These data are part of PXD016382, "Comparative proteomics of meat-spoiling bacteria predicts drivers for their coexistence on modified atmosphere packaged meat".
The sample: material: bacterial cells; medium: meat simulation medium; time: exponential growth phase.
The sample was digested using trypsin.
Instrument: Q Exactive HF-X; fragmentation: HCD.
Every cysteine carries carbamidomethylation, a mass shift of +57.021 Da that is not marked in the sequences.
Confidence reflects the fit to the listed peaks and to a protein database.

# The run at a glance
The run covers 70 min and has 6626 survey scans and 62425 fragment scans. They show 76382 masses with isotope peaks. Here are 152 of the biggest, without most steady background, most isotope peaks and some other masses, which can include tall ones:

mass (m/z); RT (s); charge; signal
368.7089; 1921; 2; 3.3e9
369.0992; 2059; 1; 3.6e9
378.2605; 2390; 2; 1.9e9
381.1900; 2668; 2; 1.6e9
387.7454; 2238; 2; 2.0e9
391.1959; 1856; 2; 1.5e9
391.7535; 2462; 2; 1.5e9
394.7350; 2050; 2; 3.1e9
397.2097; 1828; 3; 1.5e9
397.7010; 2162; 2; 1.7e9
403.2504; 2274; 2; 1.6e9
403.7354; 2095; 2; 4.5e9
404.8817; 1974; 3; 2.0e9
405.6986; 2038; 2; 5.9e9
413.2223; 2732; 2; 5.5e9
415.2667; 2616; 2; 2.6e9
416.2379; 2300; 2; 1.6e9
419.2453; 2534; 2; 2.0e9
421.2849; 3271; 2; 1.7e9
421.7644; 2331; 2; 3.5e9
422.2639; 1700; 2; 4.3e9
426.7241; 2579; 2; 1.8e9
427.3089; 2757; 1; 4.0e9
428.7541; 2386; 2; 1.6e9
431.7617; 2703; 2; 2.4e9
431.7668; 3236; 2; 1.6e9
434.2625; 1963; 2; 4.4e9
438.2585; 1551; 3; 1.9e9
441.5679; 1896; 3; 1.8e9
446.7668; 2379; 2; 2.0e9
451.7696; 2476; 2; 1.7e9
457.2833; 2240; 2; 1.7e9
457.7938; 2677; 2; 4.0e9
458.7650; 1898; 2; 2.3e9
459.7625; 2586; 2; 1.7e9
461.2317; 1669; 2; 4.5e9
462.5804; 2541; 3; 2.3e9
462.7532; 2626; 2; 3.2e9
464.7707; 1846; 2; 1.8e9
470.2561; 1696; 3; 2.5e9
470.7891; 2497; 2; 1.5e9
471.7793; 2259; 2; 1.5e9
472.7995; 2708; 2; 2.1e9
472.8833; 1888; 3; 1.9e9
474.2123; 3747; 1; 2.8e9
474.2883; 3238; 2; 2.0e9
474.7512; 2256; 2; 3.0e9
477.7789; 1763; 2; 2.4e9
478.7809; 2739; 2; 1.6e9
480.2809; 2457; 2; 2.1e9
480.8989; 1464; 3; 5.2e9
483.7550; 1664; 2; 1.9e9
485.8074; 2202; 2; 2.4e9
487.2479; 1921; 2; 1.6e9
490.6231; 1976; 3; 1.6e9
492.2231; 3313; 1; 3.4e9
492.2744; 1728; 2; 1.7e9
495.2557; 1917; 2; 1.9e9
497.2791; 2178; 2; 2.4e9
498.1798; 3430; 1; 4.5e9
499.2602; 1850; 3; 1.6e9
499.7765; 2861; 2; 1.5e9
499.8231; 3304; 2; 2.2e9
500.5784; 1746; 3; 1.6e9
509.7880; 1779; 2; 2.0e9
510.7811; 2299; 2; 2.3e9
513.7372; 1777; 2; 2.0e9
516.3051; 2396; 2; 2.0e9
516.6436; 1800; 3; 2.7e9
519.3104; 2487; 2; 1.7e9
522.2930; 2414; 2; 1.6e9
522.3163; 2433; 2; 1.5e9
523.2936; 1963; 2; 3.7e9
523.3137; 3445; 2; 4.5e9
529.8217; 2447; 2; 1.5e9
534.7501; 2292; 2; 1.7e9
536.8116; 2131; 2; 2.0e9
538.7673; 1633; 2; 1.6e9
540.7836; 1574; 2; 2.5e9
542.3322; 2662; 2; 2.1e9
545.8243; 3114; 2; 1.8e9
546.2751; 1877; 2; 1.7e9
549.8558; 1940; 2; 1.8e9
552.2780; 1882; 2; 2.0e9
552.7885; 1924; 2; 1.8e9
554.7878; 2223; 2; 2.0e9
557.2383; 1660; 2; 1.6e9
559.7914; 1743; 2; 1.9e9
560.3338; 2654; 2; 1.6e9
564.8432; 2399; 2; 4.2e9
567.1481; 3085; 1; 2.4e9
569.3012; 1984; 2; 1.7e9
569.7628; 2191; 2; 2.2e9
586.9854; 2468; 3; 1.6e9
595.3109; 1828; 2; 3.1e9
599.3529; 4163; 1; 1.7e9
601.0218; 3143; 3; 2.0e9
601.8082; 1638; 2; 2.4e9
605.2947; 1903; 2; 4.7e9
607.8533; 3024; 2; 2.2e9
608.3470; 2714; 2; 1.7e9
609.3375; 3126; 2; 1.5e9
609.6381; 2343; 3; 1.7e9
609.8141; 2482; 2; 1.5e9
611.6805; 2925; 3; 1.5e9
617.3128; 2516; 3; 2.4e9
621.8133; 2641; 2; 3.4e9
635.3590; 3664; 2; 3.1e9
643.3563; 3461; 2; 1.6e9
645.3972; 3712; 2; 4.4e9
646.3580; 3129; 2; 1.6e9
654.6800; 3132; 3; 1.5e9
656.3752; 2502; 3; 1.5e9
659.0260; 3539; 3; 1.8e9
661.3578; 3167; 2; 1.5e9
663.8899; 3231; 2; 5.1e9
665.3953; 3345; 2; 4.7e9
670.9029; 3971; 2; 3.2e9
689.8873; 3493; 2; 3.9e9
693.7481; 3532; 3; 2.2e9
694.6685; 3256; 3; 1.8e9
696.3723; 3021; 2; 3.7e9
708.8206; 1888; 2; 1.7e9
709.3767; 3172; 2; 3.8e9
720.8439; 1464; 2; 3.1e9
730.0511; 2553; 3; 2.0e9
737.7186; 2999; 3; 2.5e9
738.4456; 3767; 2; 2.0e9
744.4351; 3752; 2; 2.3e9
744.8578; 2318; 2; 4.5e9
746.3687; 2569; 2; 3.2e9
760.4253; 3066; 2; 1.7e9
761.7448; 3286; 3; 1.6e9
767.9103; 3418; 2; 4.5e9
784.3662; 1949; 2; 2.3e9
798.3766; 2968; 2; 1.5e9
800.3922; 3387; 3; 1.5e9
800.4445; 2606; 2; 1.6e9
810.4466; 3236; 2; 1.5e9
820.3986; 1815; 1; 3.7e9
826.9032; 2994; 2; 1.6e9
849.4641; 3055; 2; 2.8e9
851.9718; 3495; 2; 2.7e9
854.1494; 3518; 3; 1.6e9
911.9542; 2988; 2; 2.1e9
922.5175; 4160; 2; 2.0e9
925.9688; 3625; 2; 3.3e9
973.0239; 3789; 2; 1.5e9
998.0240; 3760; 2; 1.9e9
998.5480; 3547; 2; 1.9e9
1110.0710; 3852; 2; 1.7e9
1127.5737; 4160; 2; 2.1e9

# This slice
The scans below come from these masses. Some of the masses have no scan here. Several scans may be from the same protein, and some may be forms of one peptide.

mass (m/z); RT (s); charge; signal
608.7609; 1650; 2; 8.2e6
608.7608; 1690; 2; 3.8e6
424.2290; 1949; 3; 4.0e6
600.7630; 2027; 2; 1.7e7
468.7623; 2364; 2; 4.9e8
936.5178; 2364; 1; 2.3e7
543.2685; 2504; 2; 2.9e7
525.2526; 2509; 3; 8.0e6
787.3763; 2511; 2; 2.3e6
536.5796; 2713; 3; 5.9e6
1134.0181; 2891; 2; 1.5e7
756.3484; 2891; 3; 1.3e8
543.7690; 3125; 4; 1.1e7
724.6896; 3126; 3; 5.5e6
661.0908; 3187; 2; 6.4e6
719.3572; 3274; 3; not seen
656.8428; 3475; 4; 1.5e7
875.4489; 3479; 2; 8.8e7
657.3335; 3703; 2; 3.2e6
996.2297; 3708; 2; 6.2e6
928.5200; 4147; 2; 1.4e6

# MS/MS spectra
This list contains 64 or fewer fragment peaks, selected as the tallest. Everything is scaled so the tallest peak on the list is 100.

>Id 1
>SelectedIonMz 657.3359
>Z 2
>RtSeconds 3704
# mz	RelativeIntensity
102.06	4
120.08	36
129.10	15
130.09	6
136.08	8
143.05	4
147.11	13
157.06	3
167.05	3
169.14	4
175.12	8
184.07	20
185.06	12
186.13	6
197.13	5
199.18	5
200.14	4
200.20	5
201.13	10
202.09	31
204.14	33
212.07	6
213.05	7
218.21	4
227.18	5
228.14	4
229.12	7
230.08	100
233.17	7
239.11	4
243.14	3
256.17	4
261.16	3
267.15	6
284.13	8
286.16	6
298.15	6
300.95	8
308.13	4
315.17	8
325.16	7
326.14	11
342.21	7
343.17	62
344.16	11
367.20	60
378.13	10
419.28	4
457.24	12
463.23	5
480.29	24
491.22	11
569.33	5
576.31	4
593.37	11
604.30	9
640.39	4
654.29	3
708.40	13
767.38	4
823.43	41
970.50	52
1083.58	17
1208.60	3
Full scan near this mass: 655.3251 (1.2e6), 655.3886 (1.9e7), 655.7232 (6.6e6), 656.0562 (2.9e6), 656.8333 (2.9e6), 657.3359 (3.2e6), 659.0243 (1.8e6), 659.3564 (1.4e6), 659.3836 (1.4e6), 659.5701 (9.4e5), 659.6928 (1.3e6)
Explained peaks:
147.11: y1+ +K
204.14: y2+ +G
367.20: y3+ +Y
480.29: y4+ +L
593.37: y5+ +L
708.40: y6+ +D
823.43: y7+ +D
970.50: y8+ +F
1083.58: y9+ +L
230.08: b2+ +ND
343.17: b3+ +L
129.10: y1-H2O+
130.09: y1-NH3+
186.13: y2-H2O+
212.07: b2-H2O+
213.05: b2-NH3+
325.16: b3-H2O+
326.14: b3-NH3+
202.09: a2+
315.17: a3+
199.18: int(LL-CO)
201.13: int(DL-CO)
227.18: int(LL)
229.12: int(DL)
233.17: int(LF-CO)
261.16: int(LF)
342.21: int(DLL)
378.13: int(FDD)
457.24: int(DDLL)
491.22: int(DLFD)
120.08: Imm-F
136.08: Imm-Y
Candidates:
- NDLFDDLLYGK picked at isotope +1 (confidence 99%)

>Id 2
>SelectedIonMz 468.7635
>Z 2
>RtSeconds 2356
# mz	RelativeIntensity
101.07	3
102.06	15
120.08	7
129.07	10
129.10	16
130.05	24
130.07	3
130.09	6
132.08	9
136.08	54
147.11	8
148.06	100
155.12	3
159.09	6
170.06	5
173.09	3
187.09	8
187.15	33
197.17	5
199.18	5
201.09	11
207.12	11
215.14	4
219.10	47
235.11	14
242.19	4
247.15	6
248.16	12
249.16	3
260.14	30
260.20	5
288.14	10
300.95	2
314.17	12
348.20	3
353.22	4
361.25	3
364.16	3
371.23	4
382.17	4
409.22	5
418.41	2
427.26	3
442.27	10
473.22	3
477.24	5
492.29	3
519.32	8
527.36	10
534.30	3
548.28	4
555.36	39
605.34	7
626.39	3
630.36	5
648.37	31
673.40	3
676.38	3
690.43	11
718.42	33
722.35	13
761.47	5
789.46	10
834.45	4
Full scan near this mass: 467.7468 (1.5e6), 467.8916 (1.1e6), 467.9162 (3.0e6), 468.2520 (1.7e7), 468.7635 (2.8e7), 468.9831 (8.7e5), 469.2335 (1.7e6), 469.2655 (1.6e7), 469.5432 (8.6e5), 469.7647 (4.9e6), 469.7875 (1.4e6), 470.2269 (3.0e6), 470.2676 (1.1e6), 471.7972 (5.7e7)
Explained peaks:
148.06: y1+ +E
219.10: y2+ +A
382.17: y3+ +Y
242.19: b2+ +KL
371.23: b3+ +E
442.27: b4+ +A
555.36: b5+ +I
718.42: b6+ +Y
789.46: b7+ +A
130.05: y1-H2O+
201.09: y2-H2O+
364.16: y3-H2O+
477.24: y4-H2O+
548.28: y5-H2O+
353.22: b3-H2O+
527.36: a5+
690.43: a6+
761.47: a7+
207.12: int(YA-CO)
235.11: int(YA)
314.17: int(LEA)
348.20: int(AIY)
427.26: int(LEAI)
102.06: Imm-E
136.08: Imm-Y
Candidates:
- KLEAIYAE (confidence 99%)

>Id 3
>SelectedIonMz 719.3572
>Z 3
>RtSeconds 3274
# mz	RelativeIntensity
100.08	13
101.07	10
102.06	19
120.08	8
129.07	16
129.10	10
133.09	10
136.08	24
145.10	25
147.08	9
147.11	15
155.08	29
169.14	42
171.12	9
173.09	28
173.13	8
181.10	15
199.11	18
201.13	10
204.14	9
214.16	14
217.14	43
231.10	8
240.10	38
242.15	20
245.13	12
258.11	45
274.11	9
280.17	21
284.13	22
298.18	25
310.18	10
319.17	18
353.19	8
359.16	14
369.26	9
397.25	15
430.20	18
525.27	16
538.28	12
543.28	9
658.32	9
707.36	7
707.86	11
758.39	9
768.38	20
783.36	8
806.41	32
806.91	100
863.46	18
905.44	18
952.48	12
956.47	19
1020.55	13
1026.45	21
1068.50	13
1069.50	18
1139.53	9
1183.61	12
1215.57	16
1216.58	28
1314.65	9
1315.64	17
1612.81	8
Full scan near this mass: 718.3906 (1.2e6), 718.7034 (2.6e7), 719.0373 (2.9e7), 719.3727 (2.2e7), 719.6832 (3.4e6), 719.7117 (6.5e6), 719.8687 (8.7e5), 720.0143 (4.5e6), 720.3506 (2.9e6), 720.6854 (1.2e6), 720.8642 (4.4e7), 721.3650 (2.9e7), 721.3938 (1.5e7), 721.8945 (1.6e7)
Explained peaks:
147.11: y1+ +K
204.14: y2+ +G
319.17: y3+ +D
956.47: y17++
245.13: b2+ +LM
129.10: y1-H2O+
217.14: a2+
102.06: Imm-E
120.08: Imm-F
136.08: Imm-Y
Candidates:
- LMGASIEGAYHFYHFIDGK (confidence 60%)

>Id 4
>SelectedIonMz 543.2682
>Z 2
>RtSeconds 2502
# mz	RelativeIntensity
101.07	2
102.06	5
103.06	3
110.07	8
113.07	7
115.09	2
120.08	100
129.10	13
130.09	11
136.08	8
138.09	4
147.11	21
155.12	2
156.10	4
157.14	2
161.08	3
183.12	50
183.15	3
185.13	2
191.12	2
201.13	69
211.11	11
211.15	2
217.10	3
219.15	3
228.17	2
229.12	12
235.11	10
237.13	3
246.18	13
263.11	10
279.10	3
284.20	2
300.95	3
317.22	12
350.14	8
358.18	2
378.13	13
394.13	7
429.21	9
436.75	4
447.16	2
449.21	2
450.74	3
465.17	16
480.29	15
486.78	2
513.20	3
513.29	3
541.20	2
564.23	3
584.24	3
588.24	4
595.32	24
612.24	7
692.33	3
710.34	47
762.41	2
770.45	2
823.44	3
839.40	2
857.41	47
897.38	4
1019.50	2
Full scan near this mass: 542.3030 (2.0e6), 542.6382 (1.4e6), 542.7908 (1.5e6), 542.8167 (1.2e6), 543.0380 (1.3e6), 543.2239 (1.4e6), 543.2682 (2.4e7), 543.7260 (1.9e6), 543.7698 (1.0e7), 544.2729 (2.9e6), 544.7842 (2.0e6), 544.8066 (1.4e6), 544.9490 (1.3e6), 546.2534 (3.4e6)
Explained peaks:
147.11: y1+ +K
246.18: y2+ +V
317.22: y3+ +A
480.29: y4+ +Y
595.32: y5+ +D
710.34: y6+ +D
857.41: y7+ +F
429.21: y7++
229.12: b2+ +EV
129.10: y1-H2O+
130.09: y1-NH3+
228.17: y2-H2O+
692.33: y6-H2O+
839.40: y7-H2O+
211.11: b2-H2O+
358.18: b3-H2O+
588.24: b5-H2O+
102.06: a1+
201.13: a2+
235.11: int(YA)
263.11: int(FD)
279.10: int(DY)
350.14: int(DYA)
378.13: int(FDD)
394.13: int(DDY)
449.21: int(DYAV)
465.17: int(DDYA)
541.20: int(FDDY)
120.08: Imm-F
136.08: Imm-Y
Candidates:
- EVFDDYAVK (confidence 99%)

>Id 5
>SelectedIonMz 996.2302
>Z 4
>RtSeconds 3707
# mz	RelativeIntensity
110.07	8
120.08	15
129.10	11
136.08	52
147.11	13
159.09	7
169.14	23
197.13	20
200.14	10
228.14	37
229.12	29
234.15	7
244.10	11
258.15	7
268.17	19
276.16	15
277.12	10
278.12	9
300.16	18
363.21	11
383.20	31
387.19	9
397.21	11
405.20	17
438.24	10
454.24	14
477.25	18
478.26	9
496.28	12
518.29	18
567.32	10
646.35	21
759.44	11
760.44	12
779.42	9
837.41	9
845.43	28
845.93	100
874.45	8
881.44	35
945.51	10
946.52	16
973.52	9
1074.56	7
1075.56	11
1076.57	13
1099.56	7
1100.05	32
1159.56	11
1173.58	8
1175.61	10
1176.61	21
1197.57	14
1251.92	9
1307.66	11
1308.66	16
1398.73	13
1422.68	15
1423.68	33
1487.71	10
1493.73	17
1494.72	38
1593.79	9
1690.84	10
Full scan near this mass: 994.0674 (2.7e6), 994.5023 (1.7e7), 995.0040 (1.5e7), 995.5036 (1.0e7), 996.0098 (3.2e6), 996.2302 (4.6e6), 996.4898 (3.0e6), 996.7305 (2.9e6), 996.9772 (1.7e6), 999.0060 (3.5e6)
Explained peaks:
147.11: y1+ +K
234.15: y2+ +S
438.24: y4+ +GF
779.42: y7+ +NNL
1398.73: y12+
1159.56: y30+++
1197.57: y31+++ +N
1251.92: y32+++ +Y
228.14: b3+ +GGL
129.10: y1-H2O+
363.21: y3-H2O+
200.14: a3+
110.07: Imm-H
120.08: Imm-F
136.08: Imm-Y
Candidates:
- GGLYNNEFITSHTDFAIEEYGHSPFEFVNNLGFSK picked at isotope +1 (confidence 75%)
- GGLYN(deam)NEFITSHTDFAIEEYGHSPFEFVNNLGFSK (confidence 5%)
- GGLYNN(deam)EFITSHTDFAIEEYGHSPFEFVNNLGFSK (confidence 5%)
Either deamidation, or the instrument picked a heavier isotope.

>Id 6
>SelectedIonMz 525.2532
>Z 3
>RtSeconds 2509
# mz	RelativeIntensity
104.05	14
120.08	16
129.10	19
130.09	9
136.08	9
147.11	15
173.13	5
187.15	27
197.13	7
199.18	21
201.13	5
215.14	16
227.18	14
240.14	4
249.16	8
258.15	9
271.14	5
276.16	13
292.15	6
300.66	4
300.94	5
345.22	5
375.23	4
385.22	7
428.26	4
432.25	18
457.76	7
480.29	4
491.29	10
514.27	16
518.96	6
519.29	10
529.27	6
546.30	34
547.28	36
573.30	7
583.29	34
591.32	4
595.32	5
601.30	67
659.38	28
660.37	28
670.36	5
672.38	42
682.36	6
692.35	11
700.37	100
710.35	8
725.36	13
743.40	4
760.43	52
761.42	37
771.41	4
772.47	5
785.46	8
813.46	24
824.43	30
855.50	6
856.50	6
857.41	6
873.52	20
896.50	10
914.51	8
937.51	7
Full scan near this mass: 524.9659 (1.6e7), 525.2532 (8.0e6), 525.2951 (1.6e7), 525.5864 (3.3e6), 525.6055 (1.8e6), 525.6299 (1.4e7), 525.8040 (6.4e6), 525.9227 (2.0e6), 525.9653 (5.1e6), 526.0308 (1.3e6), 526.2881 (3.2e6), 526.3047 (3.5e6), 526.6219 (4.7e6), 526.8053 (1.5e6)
Relative to scan 4, the neutral mass is about 488.22 Da heavier. Recurring here: that scan's y1+, y4+, y5+, y6+ and y7+.
Explained peaks:
147.11: y1+ +K
480.29: y4+ +YAV
595.32: y5+ +D
710.35: y6+ +D
857.41: y7+ +F
129.10: y1-H2O+
130.09: y1-NH3+
104.05: Imm-M
120.08: Imm-F
136.08: Imm-Y
Candidates:
- MNDKEVFDDYAVK (confidence 85%)

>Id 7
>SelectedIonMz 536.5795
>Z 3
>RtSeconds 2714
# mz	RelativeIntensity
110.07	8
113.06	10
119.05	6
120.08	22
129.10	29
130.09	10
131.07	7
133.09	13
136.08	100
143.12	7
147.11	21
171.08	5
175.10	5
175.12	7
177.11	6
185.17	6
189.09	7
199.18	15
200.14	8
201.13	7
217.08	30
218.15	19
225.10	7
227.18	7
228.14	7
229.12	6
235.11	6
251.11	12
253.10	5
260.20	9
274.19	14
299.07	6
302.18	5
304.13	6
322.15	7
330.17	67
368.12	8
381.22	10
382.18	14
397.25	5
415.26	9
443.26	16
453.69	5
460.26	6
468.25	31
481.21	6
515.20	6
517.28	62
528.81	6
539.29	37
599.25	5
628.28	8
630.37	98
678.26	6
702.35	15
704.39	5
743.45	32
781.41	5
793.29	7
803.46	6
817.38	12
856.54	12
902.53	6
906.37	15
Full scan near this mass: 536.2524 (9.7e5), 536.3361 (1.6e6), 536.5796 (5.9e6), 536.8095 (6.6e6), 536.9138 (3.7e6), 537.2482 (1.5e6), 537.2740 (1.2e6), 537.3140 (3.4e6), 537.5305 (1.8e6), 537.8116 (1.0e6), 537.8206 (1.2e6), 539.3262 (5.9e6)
Explained peaks:
147.11: y1+ +K
218.15: y2+ +A
381.22: y3+ +Y
468.25: y4+ +S
539.29: y5+ +A
702.35: y6+ +Y
817.38: y7+ +D
229.12: b2+ +LN(deam)
481.21: b4+ +HD
628.28: b5+ +F
906.37: b7+ +YD
453.69: b7++
129.10: y1-H2O+
130.09: y1-NH3+
200.14: y2-H2O+
201.13: a2+
304.13: int(YAS-H2O)
322.15: int(YAS)
368.12: int(N(deam)HD)
515.20: int(N(deam)HDF)
110.07: Imm-H
120.08: Imm-F
136.08: Imm-Y
Candidates:
- LN(deam)HDFYDYASYAK (confidence 95%)

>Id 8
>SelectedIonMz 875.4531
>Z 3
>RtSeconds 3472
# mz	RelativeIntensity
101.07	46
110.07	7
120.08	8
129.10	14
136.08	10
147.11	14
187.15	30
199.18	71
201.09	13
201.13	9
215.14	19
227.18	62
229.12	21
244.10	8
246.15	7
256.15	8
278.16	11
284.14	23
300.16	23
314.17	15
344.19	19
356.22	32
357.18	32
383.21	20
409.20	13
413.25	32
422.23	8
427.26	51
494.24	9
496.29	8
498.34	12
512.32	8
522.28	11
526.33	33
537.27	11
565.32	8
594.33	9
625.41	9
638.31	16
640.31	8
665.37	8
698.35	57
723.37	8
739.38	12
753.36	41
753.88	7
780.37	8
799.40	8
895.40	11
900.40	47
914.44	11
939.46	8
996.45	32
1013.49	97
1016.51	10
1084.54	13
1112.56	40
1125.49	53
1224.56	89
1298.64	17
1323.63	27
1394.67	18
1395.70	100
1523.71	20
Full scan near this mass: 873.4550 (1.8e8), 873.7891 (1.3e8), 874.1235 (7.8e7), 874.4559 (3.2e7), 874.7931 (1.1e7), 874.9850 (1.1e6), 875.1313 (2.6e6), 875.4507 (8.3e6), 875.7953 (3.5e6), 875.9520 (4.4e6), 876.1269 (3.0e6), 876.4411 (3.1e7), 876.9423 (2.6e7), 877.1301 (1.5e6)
Explained peaks:
147.11: y1+ +K
537.27: y4+ +FNE
799.40: y6+ +YV
914.44: y7+ +D
1084.54: y18++
215.14: b2+ +TI
344.19: b3+ +E
594.33: b5+ +LH
665.37: b6+ +A
129.10: y1-H2O+
187.15: a2+
110.07: Imm-H
120.08: Imm-F
136.08: Imm-Y
Candidates:
- TIELHALTKPDFNMVDYVFNEK (confidence 45%)
- TIEIHALTKPDFNMVDYVFNEK (confidence 45%)
These differ only by I and L, which have the same mass.
Probably mixed in: LIEAVVETDEELMMK, 2+, precursor 875.45. Ions: b2+ 227.18, y2+ 278.16, b3+ 356.22, y3+ 409.20, b4+ 427.26, y4+ 522.28, b5+ 526.33, y6+ 780.37, y7+ 895.40, y8+ 996.45, y9+ 1125.49, y10+ 1224.56, y11+ 1323.63, y12+ 1394.67, y13+ 1523.71

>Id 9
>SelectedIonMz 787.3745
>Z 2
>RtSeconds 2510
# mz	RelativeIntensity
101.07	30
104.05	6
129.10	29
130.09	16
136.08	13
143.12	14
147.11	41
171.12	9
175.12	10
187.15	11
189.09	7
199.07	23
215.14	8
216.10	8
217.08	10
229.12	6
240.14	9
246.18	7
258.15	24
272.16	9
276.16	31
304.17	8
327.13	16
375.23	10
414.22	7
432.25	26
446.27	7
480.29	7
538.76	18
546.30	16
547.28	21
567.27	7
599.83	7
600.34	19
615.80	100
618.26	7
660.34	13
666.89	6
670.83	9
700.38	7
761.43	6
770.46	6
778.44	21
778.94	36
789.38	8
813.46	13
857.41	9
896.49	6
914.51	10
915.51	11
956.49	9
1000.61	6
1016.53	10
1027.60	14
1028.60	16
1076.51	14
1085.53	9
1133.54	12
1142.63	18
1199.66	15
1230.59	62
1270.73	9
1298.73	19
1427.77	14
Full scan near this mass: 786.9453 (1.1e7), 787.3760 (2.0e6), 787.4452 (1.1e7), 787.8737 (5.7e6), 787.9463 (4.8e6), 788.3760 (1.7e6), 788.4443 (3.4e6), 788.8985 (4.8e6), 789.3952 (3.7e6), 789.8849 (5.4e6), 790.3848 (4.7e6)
The same neutral mass as scan 6, at another charge and at about the same time. The peaks in common include that scan's y1+, y4+ and y7+.
Explained peaks:
147.11: y1+ +K
246.18: y2+ +V
480.29: y4+ +YA
857.41: y7+ +FDD
956.49: y8+ +V
1085.53: y9+ +E
618.26: b5+
129.10: y1-H2O+
130.09: y1-NH3+
104.05: Imm-M
136.08: Imm-Y
Candidates:
- MNDKEVFDDYAVK (confidence 90%)

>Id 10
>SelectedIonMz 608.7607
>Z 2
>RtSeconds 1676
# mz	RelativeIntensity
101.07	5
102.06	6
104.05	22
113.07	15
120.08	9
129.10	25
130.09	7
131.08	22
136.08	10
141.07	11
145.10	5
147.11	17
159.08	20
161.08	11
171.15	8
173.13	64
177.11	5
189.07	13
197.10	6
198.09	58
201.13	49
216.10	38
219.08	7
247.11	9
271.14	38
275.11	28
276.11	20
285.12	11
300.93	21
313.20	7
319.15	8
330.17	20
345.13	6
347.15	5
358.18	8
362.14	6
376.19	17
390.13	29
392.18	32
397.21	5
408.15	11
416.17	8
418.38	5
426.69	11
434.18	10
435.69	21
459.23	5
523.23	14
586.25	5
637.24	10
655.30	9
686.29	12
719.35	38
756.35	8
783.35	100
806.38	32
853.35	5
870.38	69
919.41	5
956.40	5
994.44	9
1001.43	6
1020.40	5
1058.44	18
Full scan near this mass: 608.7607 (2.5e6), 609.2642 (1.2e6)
Explained peaks:
147.11: y1+ +K
376.19: y3+ +ND
523.23: y4+ +M(ox)
686.29: y5+ +Y
783.35: y6+ +P
392.18: y6++
870.38: y7+ +S
435.69: y7++
1001.43: y8+ +M
1058.44: y9+ +G
159.08: b2+ +AS
216.10: b3+ +G
347.15: b4+ +M
434.18: b5+ +S
129.10: y1-H2O+
130.09: y1-NH3+
358.18: y3-H2O+
459.23: y4-CH4SO+
719.35: y6-CH4SO+
806.38: y7-CH4SO+
853.35: y7-NH3+
426.69: y7-H2O++
994.44: y9-CH4SO+
141.07: b2-H2O+
198.09: b3-H2O+
416.17: b5-H2O+
131.08: a2+
319.15: a4+
161.08: int(GM-CO)
189.07: int(GM)
219.08: int(MS)
276.11: int(SGM)
104.05: Imm-M
136.08: Imm-Y
Candidates:
- ASGMSPYM(ox)NDK (confidence 99%)

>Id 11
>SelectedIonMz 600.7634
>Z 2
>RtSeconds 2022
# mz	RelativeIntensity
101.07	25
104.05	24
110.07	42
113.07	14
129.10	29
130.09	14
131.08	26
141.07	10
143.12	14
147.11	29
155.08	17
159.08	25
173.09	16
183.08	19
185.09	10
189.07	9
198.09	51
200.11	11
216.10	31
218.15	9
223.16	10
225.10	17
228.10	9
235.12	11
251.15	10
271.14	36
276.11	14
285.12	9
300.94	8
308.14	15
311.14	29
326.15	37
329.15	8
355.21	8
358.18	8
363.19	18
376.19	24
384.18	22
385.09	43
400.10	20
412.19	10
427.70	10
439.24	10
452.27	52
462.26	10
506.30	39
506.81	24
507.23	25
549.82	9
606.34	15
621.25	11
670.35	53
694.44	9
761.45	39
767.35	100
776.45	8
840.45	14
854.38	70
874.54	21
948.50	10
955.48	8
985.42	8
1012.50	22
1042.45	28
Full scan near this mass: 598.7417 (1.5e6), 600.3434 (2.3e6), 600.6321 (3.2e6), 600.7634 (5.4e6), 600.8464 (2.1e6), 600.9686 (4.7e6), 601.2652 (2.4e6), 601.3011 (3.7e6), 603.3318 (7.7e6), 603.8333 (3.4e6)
Against scan 10, the neutral mass is about 15.99 Da lighter. The peaks in common include that scan's b2+, b3+, y1+ and y3+. Shifted by that mass, divided by the ion's charge: scan 10's y4+ to 507.23, y6+ to 767.35, y6++ to 384.18, y7+ to 854.38, y7++ to 427.70.
Explained peaks:
147.11: y1+ +K
376.19: y3+ +ND
507.23: y4+ +M
767.35: y6+ +PY
384.18: y6++
854.38: y7+ +S
427.70: y7++
985.42: y8+ +M
1042.45: y9+ +G
159.08: b2+ +AS
216.10: b3+ +G
129.10: y1-H2O+
130.09: y1-NH3+
358.18: y3-H2O+
141.07: b2-H2O+
198.09: b3-H2O+
131.08: a2+
276.11: int(SGM)
621.25: int(PYMND)
104.05: Imm-M
Candidates:
- ASGMSPYMNDK (confidence 99%)
Probably mixed in: TSHITVVVSEK, 2+, precursor 600.34. Ions: b3+ 326.15, y3+ 363.19, b4+ 439.24, y4+ 462.26, y7+ 761.45, y8+ 874.54

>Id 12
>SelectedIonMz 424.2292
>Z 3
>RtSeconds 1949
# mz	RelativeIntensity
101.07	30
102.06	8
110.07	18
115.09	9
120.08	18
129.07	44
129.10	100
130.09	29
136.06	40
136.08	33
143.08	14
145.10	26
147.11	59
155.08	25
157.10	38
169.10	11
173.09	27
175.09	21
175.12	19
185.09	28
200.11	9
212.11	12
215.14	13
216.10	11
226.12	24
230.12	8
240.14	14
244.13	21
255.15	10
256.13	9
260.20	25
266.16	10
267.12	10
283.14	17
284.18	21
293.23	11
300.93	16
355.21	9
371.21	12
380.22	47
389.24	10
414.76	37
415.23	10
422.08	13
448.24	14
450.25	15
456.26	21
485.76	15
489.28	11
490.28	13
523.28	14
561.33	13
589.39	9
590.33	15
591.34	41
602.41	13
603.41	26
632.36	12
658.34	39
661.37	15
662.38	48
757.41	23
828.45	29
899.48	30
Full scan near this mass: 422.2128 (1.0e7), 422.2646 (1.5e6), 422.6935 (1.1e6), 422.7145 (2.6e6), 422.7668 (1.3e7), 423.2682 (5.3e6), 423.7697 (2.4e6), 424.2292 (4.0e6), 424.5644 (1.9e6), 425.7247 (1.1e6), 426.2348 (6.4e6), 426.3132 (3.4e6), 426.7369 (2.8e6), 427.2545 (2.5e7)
Explained peaks:
147.11: y1+ +K
284.18: y2+ +H
355.21: y3+ +A
456.26: y4+ +T
658.34: y5+ +W(ox)
757.41: y6+ +V
828.45: y7+ +A
899.48: y8+ +A
450.25: y8++
485.76: y9++ +A
129.07: b2+ +AG
200.11: b3+ +A
129.10: y1-H2O+
130.09: y1-NH3+
266.16: y2-H2O+
283.14: b4-H2O+
101.07: a2+
212.11: int(GAT-H2O)
226.12: int(ATA-H2O)
230.12: int(GAT)
244.13: int(ATA)
110.07: Imm-H
Candidates:
- AGATAAAVW(ox)TAHK (confidence 90%)

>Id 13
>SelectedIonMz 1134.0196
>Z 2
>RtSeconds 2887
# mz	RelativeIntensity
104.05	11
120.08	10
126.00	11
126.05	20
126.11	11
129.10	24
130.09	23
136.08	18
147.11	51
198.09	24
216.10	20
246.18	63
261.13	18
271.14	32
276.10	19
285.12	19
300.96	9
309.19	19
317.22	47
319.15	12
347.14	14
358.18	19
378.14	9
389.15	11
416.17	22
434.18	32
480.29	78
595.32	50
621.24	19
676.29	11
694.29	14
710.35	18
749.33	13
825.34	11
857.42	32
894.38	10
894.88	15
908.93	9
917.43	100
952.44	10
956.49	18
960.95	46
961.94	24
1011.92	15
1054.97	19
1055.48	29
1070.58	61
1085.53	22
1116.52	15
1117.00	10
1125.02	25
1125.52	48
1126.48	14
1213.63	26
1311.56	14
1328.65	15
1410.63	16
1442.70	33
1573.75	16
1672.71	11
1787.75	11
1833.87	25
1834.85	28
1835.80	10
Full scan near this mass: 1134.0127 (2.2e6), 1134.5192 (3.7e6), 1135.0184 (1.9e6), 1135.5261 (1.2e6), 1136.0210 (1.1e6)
Relative to scan 6, this peptide measures about 693.29 Da heavier. Shared peaks include scan 6's y1+, y4+, y5+, y6+ and y7+.
Explained peaks:
147.11: y1+ +K
246.18: y2+ +V
317.22: y3+ +A
480.29: y4+ +Y
595.32: y5+ +D
710.35: y6+ +D
857.42: y7+ +F
956.49: y8+ +V
1085.53: y9+ +E
1213.63: y10+ +K
1328.65: y11+ +D
1442.70: y12+ +N
1573.75: y13+ +M
1833.87: y15+ +PY
917.43: y15++
960.95: y16++ +S
1054.97: y18++ +GM
216.10: b3+ +ASG
347.14: b4+ +M
434.18: b5+ +S
694.29: b7+ +PY
825.34: b8+ +M
1311.56: b12+
1410.63: b13+ +V
1672.71: b15+ +FD
1787.75: b16+ +D
894.38: b16++
129.10: y1-H2O+
130.09: y1-NH3+
908.93: y15-NH3++
952.44: y16-NH3++
198.09: b3-H2O+
416.17: b5-H2O+
676.29: b7-H2O+
319.15: a4+
1125.52: parent-NH3++
261.13: int(PY)
276.10: int(SGM)
358.18: int(NDK)
378.14: int(FDD)
621.24: int(PYMND)
749.33: int(PYMNDK)
104.05: Imm-M
120.08: Imm-F
136.08: Imm-Y
894.88: b16++ M+1
1055.48: y18++ M+1
Candidates:
- ASGMSPYMNDKEVFDDYAVK (confidence 99%)

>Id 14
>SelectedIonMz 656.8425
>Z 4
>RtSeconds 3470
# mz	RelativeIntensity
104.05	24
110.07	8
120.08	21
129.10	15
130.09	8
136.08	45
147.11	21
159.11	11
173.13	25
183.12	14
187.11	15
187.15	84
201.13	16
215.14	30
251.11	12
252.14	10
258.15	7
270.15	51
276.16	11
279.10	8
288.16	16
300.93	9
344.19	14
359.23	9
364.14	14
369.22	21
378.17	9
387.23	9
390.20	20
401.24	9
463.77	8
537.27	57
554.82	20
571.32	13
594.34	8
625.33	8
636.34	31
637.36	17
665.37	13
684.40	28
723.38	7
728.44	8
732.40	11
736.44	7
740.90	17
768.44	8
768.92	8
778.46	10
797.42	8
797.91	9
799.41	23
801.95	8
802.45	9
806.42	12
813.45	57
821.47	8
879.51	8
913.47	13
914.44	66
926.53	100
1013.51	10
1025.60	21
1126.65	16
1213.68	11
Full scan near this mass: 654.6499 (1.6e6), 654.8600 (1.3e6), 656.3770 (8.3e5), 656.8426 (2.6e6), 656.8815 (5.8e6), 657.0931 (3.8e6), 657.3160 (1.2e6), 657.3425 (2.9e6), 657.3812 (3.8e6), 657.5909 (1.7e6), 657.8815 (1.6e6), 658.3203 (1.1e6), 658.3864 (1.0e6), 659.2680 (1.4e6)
Explained peaks:
147.11: y1+ +K
276.16: y2+ +E
390.20: y3+ +N
537.27: y4+ +F
636.34: y5+ +V
799.41: y6+ +Y
914.44: y7+ +D
1013.51: y8+ +V
215.14: b2+ +TI
344.19: b3+ +E
594.34: b5+ +LH
665.37: b6+ +A
778.46: b7+ +L
879.51: b8+ +T
740.90: b13++
806.42: b14++ +M
913.47: b16++ +VD
129.10: y1-H2O+
130.09: y1-NH3+
258.15: y2-H2O+
732.40: b13-NH3++
797.42: b14-H2O++
797.91: b14-NH3++
187.15: a2+
251.11: int(DY-CO)
279.10: int(DY)
378.17: int(VDY)
104.05: Imm-M
110.07: Imm-H
120.08: Imm-F
136.08: Imm-Y
Candidates:
- TIELHALTKPDFNMVDYVFNEK (confidence 50%)
- TIEIHALTKPDFNMVDYVFNEK (confidence 50%)
These differ only by I and L, which have the same mass.

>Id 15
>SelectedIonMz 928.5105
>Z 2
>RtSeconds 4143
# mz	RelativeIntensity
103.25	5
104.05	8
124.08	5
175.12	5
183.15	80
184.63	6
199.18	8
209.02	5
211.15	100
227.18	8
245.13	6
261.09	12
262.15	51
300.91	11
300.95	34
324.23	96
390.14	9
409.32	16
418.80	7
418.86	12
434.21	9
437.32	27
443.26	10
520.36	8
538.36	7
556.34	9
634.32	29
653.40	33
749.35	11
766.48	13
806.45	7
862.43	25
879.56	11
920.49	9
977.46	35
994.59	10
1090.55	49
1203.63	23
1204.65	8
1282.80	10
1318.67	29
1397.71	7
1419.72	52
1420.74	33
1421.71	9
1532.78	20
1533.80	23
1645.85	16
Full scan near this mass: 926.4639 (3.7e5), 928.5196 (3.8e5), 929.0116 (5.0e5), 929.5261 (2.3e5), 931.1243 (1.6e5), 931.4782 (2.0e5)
Explained peaks:
175.12: y1+ +R
262.15: y2+ +S
434.21: y4+ +GD
634.32: y6+ +SL
749.35: y7+ +D
862.43: y8+ +L
977.46: y9+ +D
1090.55: y10+ +L
1203.63: y11+ +I
1318.67: y12+ +D
1419.72: y13+ +T
1532.78: y14+ +L
1645.85: y15+ +L
211.15: b2+ +PI
324.23: b3+ +L
437.32: b4+ +L
538.36: b5+ +T
653.40: b6+ +D
766.48: b7+ +I
879.56: b8+ +L
994.59: b9+ +D
520.36: b5-H2O+
183.15: a2+
409.32: a4+
199.18: int(IL-CO)
227.18: int(IL)
443.26: int(LLTD)
1533.80: y14+ M+1
Candidates:
- PILLTDILDLDSLGDSR (confidence 90%)

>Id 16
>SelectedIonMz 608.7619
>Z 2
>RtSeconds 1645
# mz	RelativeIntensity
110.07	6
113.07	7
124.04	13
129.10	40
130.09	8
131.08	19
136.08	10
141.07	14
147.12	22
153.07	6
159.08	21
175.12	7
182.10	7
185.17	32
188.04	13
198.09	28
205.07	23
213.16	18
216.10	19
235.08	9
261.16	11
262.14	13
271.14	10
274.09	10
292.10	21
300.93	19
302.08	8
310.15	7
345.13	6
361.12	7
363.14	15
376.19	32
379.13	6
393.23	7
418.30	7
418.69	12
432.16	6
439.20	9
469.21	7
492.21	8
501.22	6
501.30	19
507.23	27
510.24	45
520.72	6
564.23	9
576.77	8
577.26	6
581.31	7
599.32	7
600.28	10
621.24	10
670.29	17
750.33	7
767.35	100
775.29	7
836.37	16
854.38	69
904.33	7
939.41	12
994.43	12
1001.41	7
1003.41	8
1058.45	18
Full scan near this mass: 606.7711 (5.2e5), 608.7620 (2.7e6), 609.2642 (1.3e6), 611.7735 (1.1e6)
Same precursor as scan 10. A modification may sit on another residue here, which would move the fragments between the two sites. Shared peaks include that scan's b2+, b3+, y1+, y3+, y8+ and y9+.
Explained peaks:
147.12: y1+ +K
262.14: y2+ +D
376.19: y3+ +N
507.23: y4+ +M
670.29: y5+ +Y
767.35: y6+ +P
854.38: y7+ +S
1001.41: y8+ +M(ox)
501.22: y8++
1058.45: y9+ +G
159.08: b2+ +AS
216.10: b3+ +G
363.14: b4+ +M(ox)
129.10: y1-H2O+
130.09: y1-NH3+
750.33: y6-NH3+
836.37: y7-H2O+
418.69: y7-H2O++
469.21: y8-CH4SO++
492.21: y8-H2O++
520.72: y9-H2O++
564.23: y10-H2O++
141.07: b2-H2O+
198.09: b3-H2O+
345.13: b4-H2O+
432.16: b5-H2O+
131.08: a2+
205.07: int(GM(ox))
235.08: int(M(ox)S)
274.09: int(SGM(ox)-H2O)
292.10: int(SGM(ox))
361.12: int(MND)
379.13: int(SGM(ox)S)
621.24: int(PYMND)
136.08: Imm-Y
Candidates:
- ASGM(ox)SPYMNDK (confidence 99%)

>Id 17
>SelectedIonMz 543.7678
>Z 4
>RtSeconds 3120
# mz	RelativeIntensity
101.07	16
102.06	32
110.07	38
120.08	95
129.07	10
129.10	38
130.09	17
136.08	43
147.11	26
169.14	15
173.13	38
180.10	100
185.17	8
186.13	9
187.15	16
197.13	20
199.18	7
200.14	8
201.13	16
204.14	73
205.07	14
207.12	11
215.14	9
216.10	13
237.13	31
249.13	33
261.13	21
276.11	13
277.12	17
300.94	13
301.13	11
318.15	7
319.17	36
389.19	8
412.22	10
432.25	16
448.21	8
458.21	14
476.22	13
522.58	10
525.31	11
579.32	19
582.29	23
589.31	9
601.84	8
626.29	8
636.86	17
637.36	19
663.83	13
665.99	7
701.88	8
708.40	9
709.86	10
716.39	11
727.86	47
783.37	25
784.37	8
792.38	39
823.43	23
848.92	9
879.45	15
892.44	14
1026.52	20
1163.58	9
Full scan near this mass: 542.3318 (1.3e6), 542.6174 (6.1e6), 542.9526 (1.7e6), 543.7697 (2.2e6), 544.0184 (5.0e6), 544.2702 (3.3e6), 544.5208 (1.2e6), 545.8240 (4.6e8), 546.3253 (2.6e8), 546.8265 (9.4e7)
Explained peaks:
147.11: y1+ +K
204.14: y2+ +G
319.17: y3+ +D
432.25: y4+ +I
579.32: y5+ +F
716.39: y6+ +H
879.45: y7+ +Y
1026.52: y8+ +F
1163.58: y9+ +H
582.29: y9++
663.83: y10++ +Y
727.86: y12++ +GA
792.38: y13++ +E
848.92: y14++ +I
892.44: y15++ +S
261.13: b2+ +LM(ox)
318.15: b3+ +G
389.19: b4+ +A
476.22: b5+ +S
589.31: b6+ +I
129.10: y1-H2O+
130.09: y1-NH3+
186.13: y2-H2O+
783.37: y13-H2O++
197.13: b2-CH4SO+
412.22: b5-CH4SO+
458.21: b5-H2O+
525.31: b6-CH4SO+
101.07: int(GA-CO)
129.07: int(GA)
173.13: int(SI-CO)
201.13: int(SI)
205.07: int(M(ox)G)
216.10: int(GAS)
276.11: int(M(ox)GA)
102.06: Imm-E
110.07: Imm-H
120.08: Imm-F
136.08: Imm-Y
Candidates:
- LM(ox)GASIEGAYHFYHFIDGK (confidence 99%)

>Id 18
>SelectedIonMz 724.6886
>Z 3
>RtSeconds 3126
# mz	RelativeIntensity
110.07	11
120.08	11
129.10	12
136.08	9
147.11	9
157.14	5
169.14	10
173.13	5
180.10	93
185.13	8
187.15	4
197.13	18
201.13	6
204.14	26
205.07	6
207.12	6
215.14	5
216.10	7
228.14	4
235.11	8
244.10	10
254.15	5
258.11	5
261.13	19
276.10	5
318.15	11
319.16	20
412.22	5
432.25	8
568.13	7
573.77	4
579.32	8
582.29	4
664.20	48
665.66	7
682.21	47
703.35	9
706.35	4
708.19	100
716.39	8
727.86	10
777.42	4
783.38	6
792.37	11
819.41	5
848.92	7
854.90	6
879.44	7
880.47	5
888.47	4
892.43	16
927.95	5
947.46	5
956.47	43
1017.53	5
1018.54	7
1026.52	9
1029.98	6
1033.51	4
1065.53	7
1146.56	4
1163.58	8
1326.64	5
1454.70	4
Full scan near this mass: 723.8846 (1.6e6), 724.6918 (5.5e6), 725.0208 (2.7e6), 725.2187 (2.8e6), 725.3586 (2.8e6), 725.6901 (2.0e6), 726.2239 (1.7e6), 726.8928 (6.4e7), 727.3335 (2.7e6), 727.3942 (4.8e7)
The same neutral mass as scan 17, at another charge and at about the same time. Shared peaks include that scan's y7+, y8+, y9+, y9++, y12++, y13++, y14++ and y15++.
Explained peaks:
147.11: y1+ +K
204.14: y2+ +G
319.16: y3+ +D
432.25: y4+ +I
579.32: y5+ +F
716.39: y6+ +H
879.44: y7+ +Y
1026.52: y8+ +F
1163.58: y9+ +H
582.29: y9++
1326.64: y10+ +Y
1454.70: y12+ +GA
727.86: y12++
792.37: y13++ +E
848.92: y14++ +I
892.43: y15++ +S
927.95: y16++ +A
956.47: y17++ +G
1029.98: y18++ +M(ox)
261.13: b2+ +LM(ox)
318.15: b3+ +G
573.77: b11++
129.10: y1-H2O+
1146.56: y9-NH3+
947.46: y17-H2O++
197.13: b2-CH4SO+
254.15: b3-CH4SO+
412.22: b5-CH4SO+
703.35: parent-CH4SO+++
216.10: int(GAS)
258.11: int(EGA)
276.10: int(M(ox)GA)
110.07: Imm-H
120.08: Imm-F
136.08: Imm-Y
Candidates:
- LM(ox)GASIEGAYHFYHFIDGK (confidence 99%)

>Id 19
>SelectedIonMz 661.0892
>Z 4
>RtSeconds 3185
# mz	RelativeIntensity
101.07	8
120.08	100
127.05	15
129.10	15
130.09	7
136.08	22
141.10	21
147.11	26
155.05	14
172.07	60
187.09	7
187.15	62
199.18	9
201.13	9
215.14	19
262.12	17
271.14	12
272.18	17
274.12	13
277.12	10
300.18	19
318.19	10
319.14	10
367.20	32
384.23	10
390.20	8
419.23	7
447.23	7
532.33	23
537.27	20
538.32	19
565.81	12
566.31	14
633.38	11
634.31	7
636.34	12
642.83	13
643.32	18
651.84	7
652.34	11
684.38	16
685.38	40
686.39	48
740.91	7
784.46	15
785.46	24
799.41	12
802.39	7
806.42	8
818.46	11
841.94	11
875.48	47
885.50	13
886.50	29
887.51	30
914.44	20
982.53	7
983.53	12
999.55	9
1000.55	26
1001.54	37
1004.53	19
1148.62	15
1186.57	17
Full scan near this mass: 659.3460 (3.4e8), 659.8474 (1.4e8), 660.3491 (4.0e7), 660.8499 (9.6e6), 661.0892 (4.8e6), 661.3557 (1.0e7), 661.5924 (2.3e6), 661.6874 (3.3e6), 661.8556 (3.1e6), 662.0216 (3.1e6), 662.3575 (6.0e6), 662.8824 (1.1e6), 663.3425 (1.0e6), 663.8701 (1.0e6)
Explained peaks:
147.11: y1+ +K
390.20: y3+ +NE
537.27: y4+ +F
636.34: y5+ +V
799.41: y6+ +Y
914.44: y7+ +D
215.14: b2+ +TI
740.91: b13++
129.10: y1-H2O+
130.09: y1-NH3+
187.09: y3-NH3++
187.15: a2+
120.08: Imm-F
136.08: Imm-Y
Candidates:
- TIELHALTKPDFNM(ox)VDYVFNEK picked at isotope +1 (confidence 45%)
- TIEIHALTKPDFNM(ox)VDYVFNEK picked at isotope +1 (confidence 45%)
These differ only by I and L, which have the same mass.

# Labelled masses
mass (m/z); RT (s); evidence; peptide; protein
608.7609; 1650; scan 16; ASGM(ox)SPYMNDK; tdc
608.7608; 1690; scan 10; ASGMSPYM(ox)NDK; tdc
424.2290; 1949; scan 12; AGATAAAVW(ox)TAHK; tdc
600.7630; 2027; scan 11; ASGMSPYMNDK; tdc
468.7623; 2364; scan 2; KLEAIYAE; tdc
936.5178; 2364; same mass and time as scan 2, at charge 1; KLEAIYAE; tdc
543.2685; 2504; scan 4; EVFDDYAVK; tdc
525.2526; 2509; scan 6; MNDKEVFDDYAVK; tdc
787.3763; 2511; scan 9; MNDKEVFDDYAVK; tdc
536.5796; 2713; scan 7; LN(deam)HDFYDYASYAK; tdc
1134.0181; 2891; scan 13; ASGMSPYMNDKEVFDDYAVK; tdc
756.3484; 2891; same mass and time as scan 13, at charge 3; ASGMSPYMNDKEVFDDYAVK; tdc
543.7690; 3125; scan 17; LM(ox)GASIEGAYHFYHFIDGK; tdc
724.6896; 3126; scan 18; LM(ox)GASIEGAYHFYHFIDGK; tdc
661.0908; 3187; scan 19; TIELHALTKPDFNM(ox)VDYVFNEK picked at isotope +1 (I or L uncertain); tdc
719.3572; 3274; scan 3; LMGASIEGAYHFYHFIDGK (uncertain); tdc, if the peptide is right
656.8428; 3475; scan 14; TIELHALTKPDFNMVDYVFNEK (I or L uncertain); tdc
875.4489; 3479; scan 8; TIELHALTKPDFNMVDYVFNEK (I or L uncertain); tdc
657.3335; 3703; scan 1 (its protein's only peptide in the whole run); NDLFDDLLYGK picked at isotope +1; PucR family transcriptional regulator (A0AAW9JYG8) (rests on one peptide)
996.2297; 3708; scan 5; GGLYNNEFITSHTDFAIEEYGHSPFEFVNNLGFSK picked at isotope +1 (uncertain); tdc
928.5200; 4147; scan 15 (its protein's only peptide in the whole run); PILLTDILDLDSLGDSR; PucR family transcriptional regulator (A0AAW9JYG8) (rests on one peptide)

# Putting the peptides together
- Scans 1 and 15: 2 peptides of PucR family transcriptional regulator (RAK27_17025, A0AAW9JYG8). These scans cover residues 2-18 and 283-293 of its 540 residues.
- Scans 2, 4, 5, 6, 7, 8, 9, 10, 11, 12, 13, 14, 16, 17, 18 and 19: 10 peptides of Tyrosine decarboxylase (tdc, A0AAW9K3Z8). These scans cover residues 441-453, 465-483, 491-512, 523-570, 584-603 and 611-618 of its 618 residues. Scan 3 may belong here too.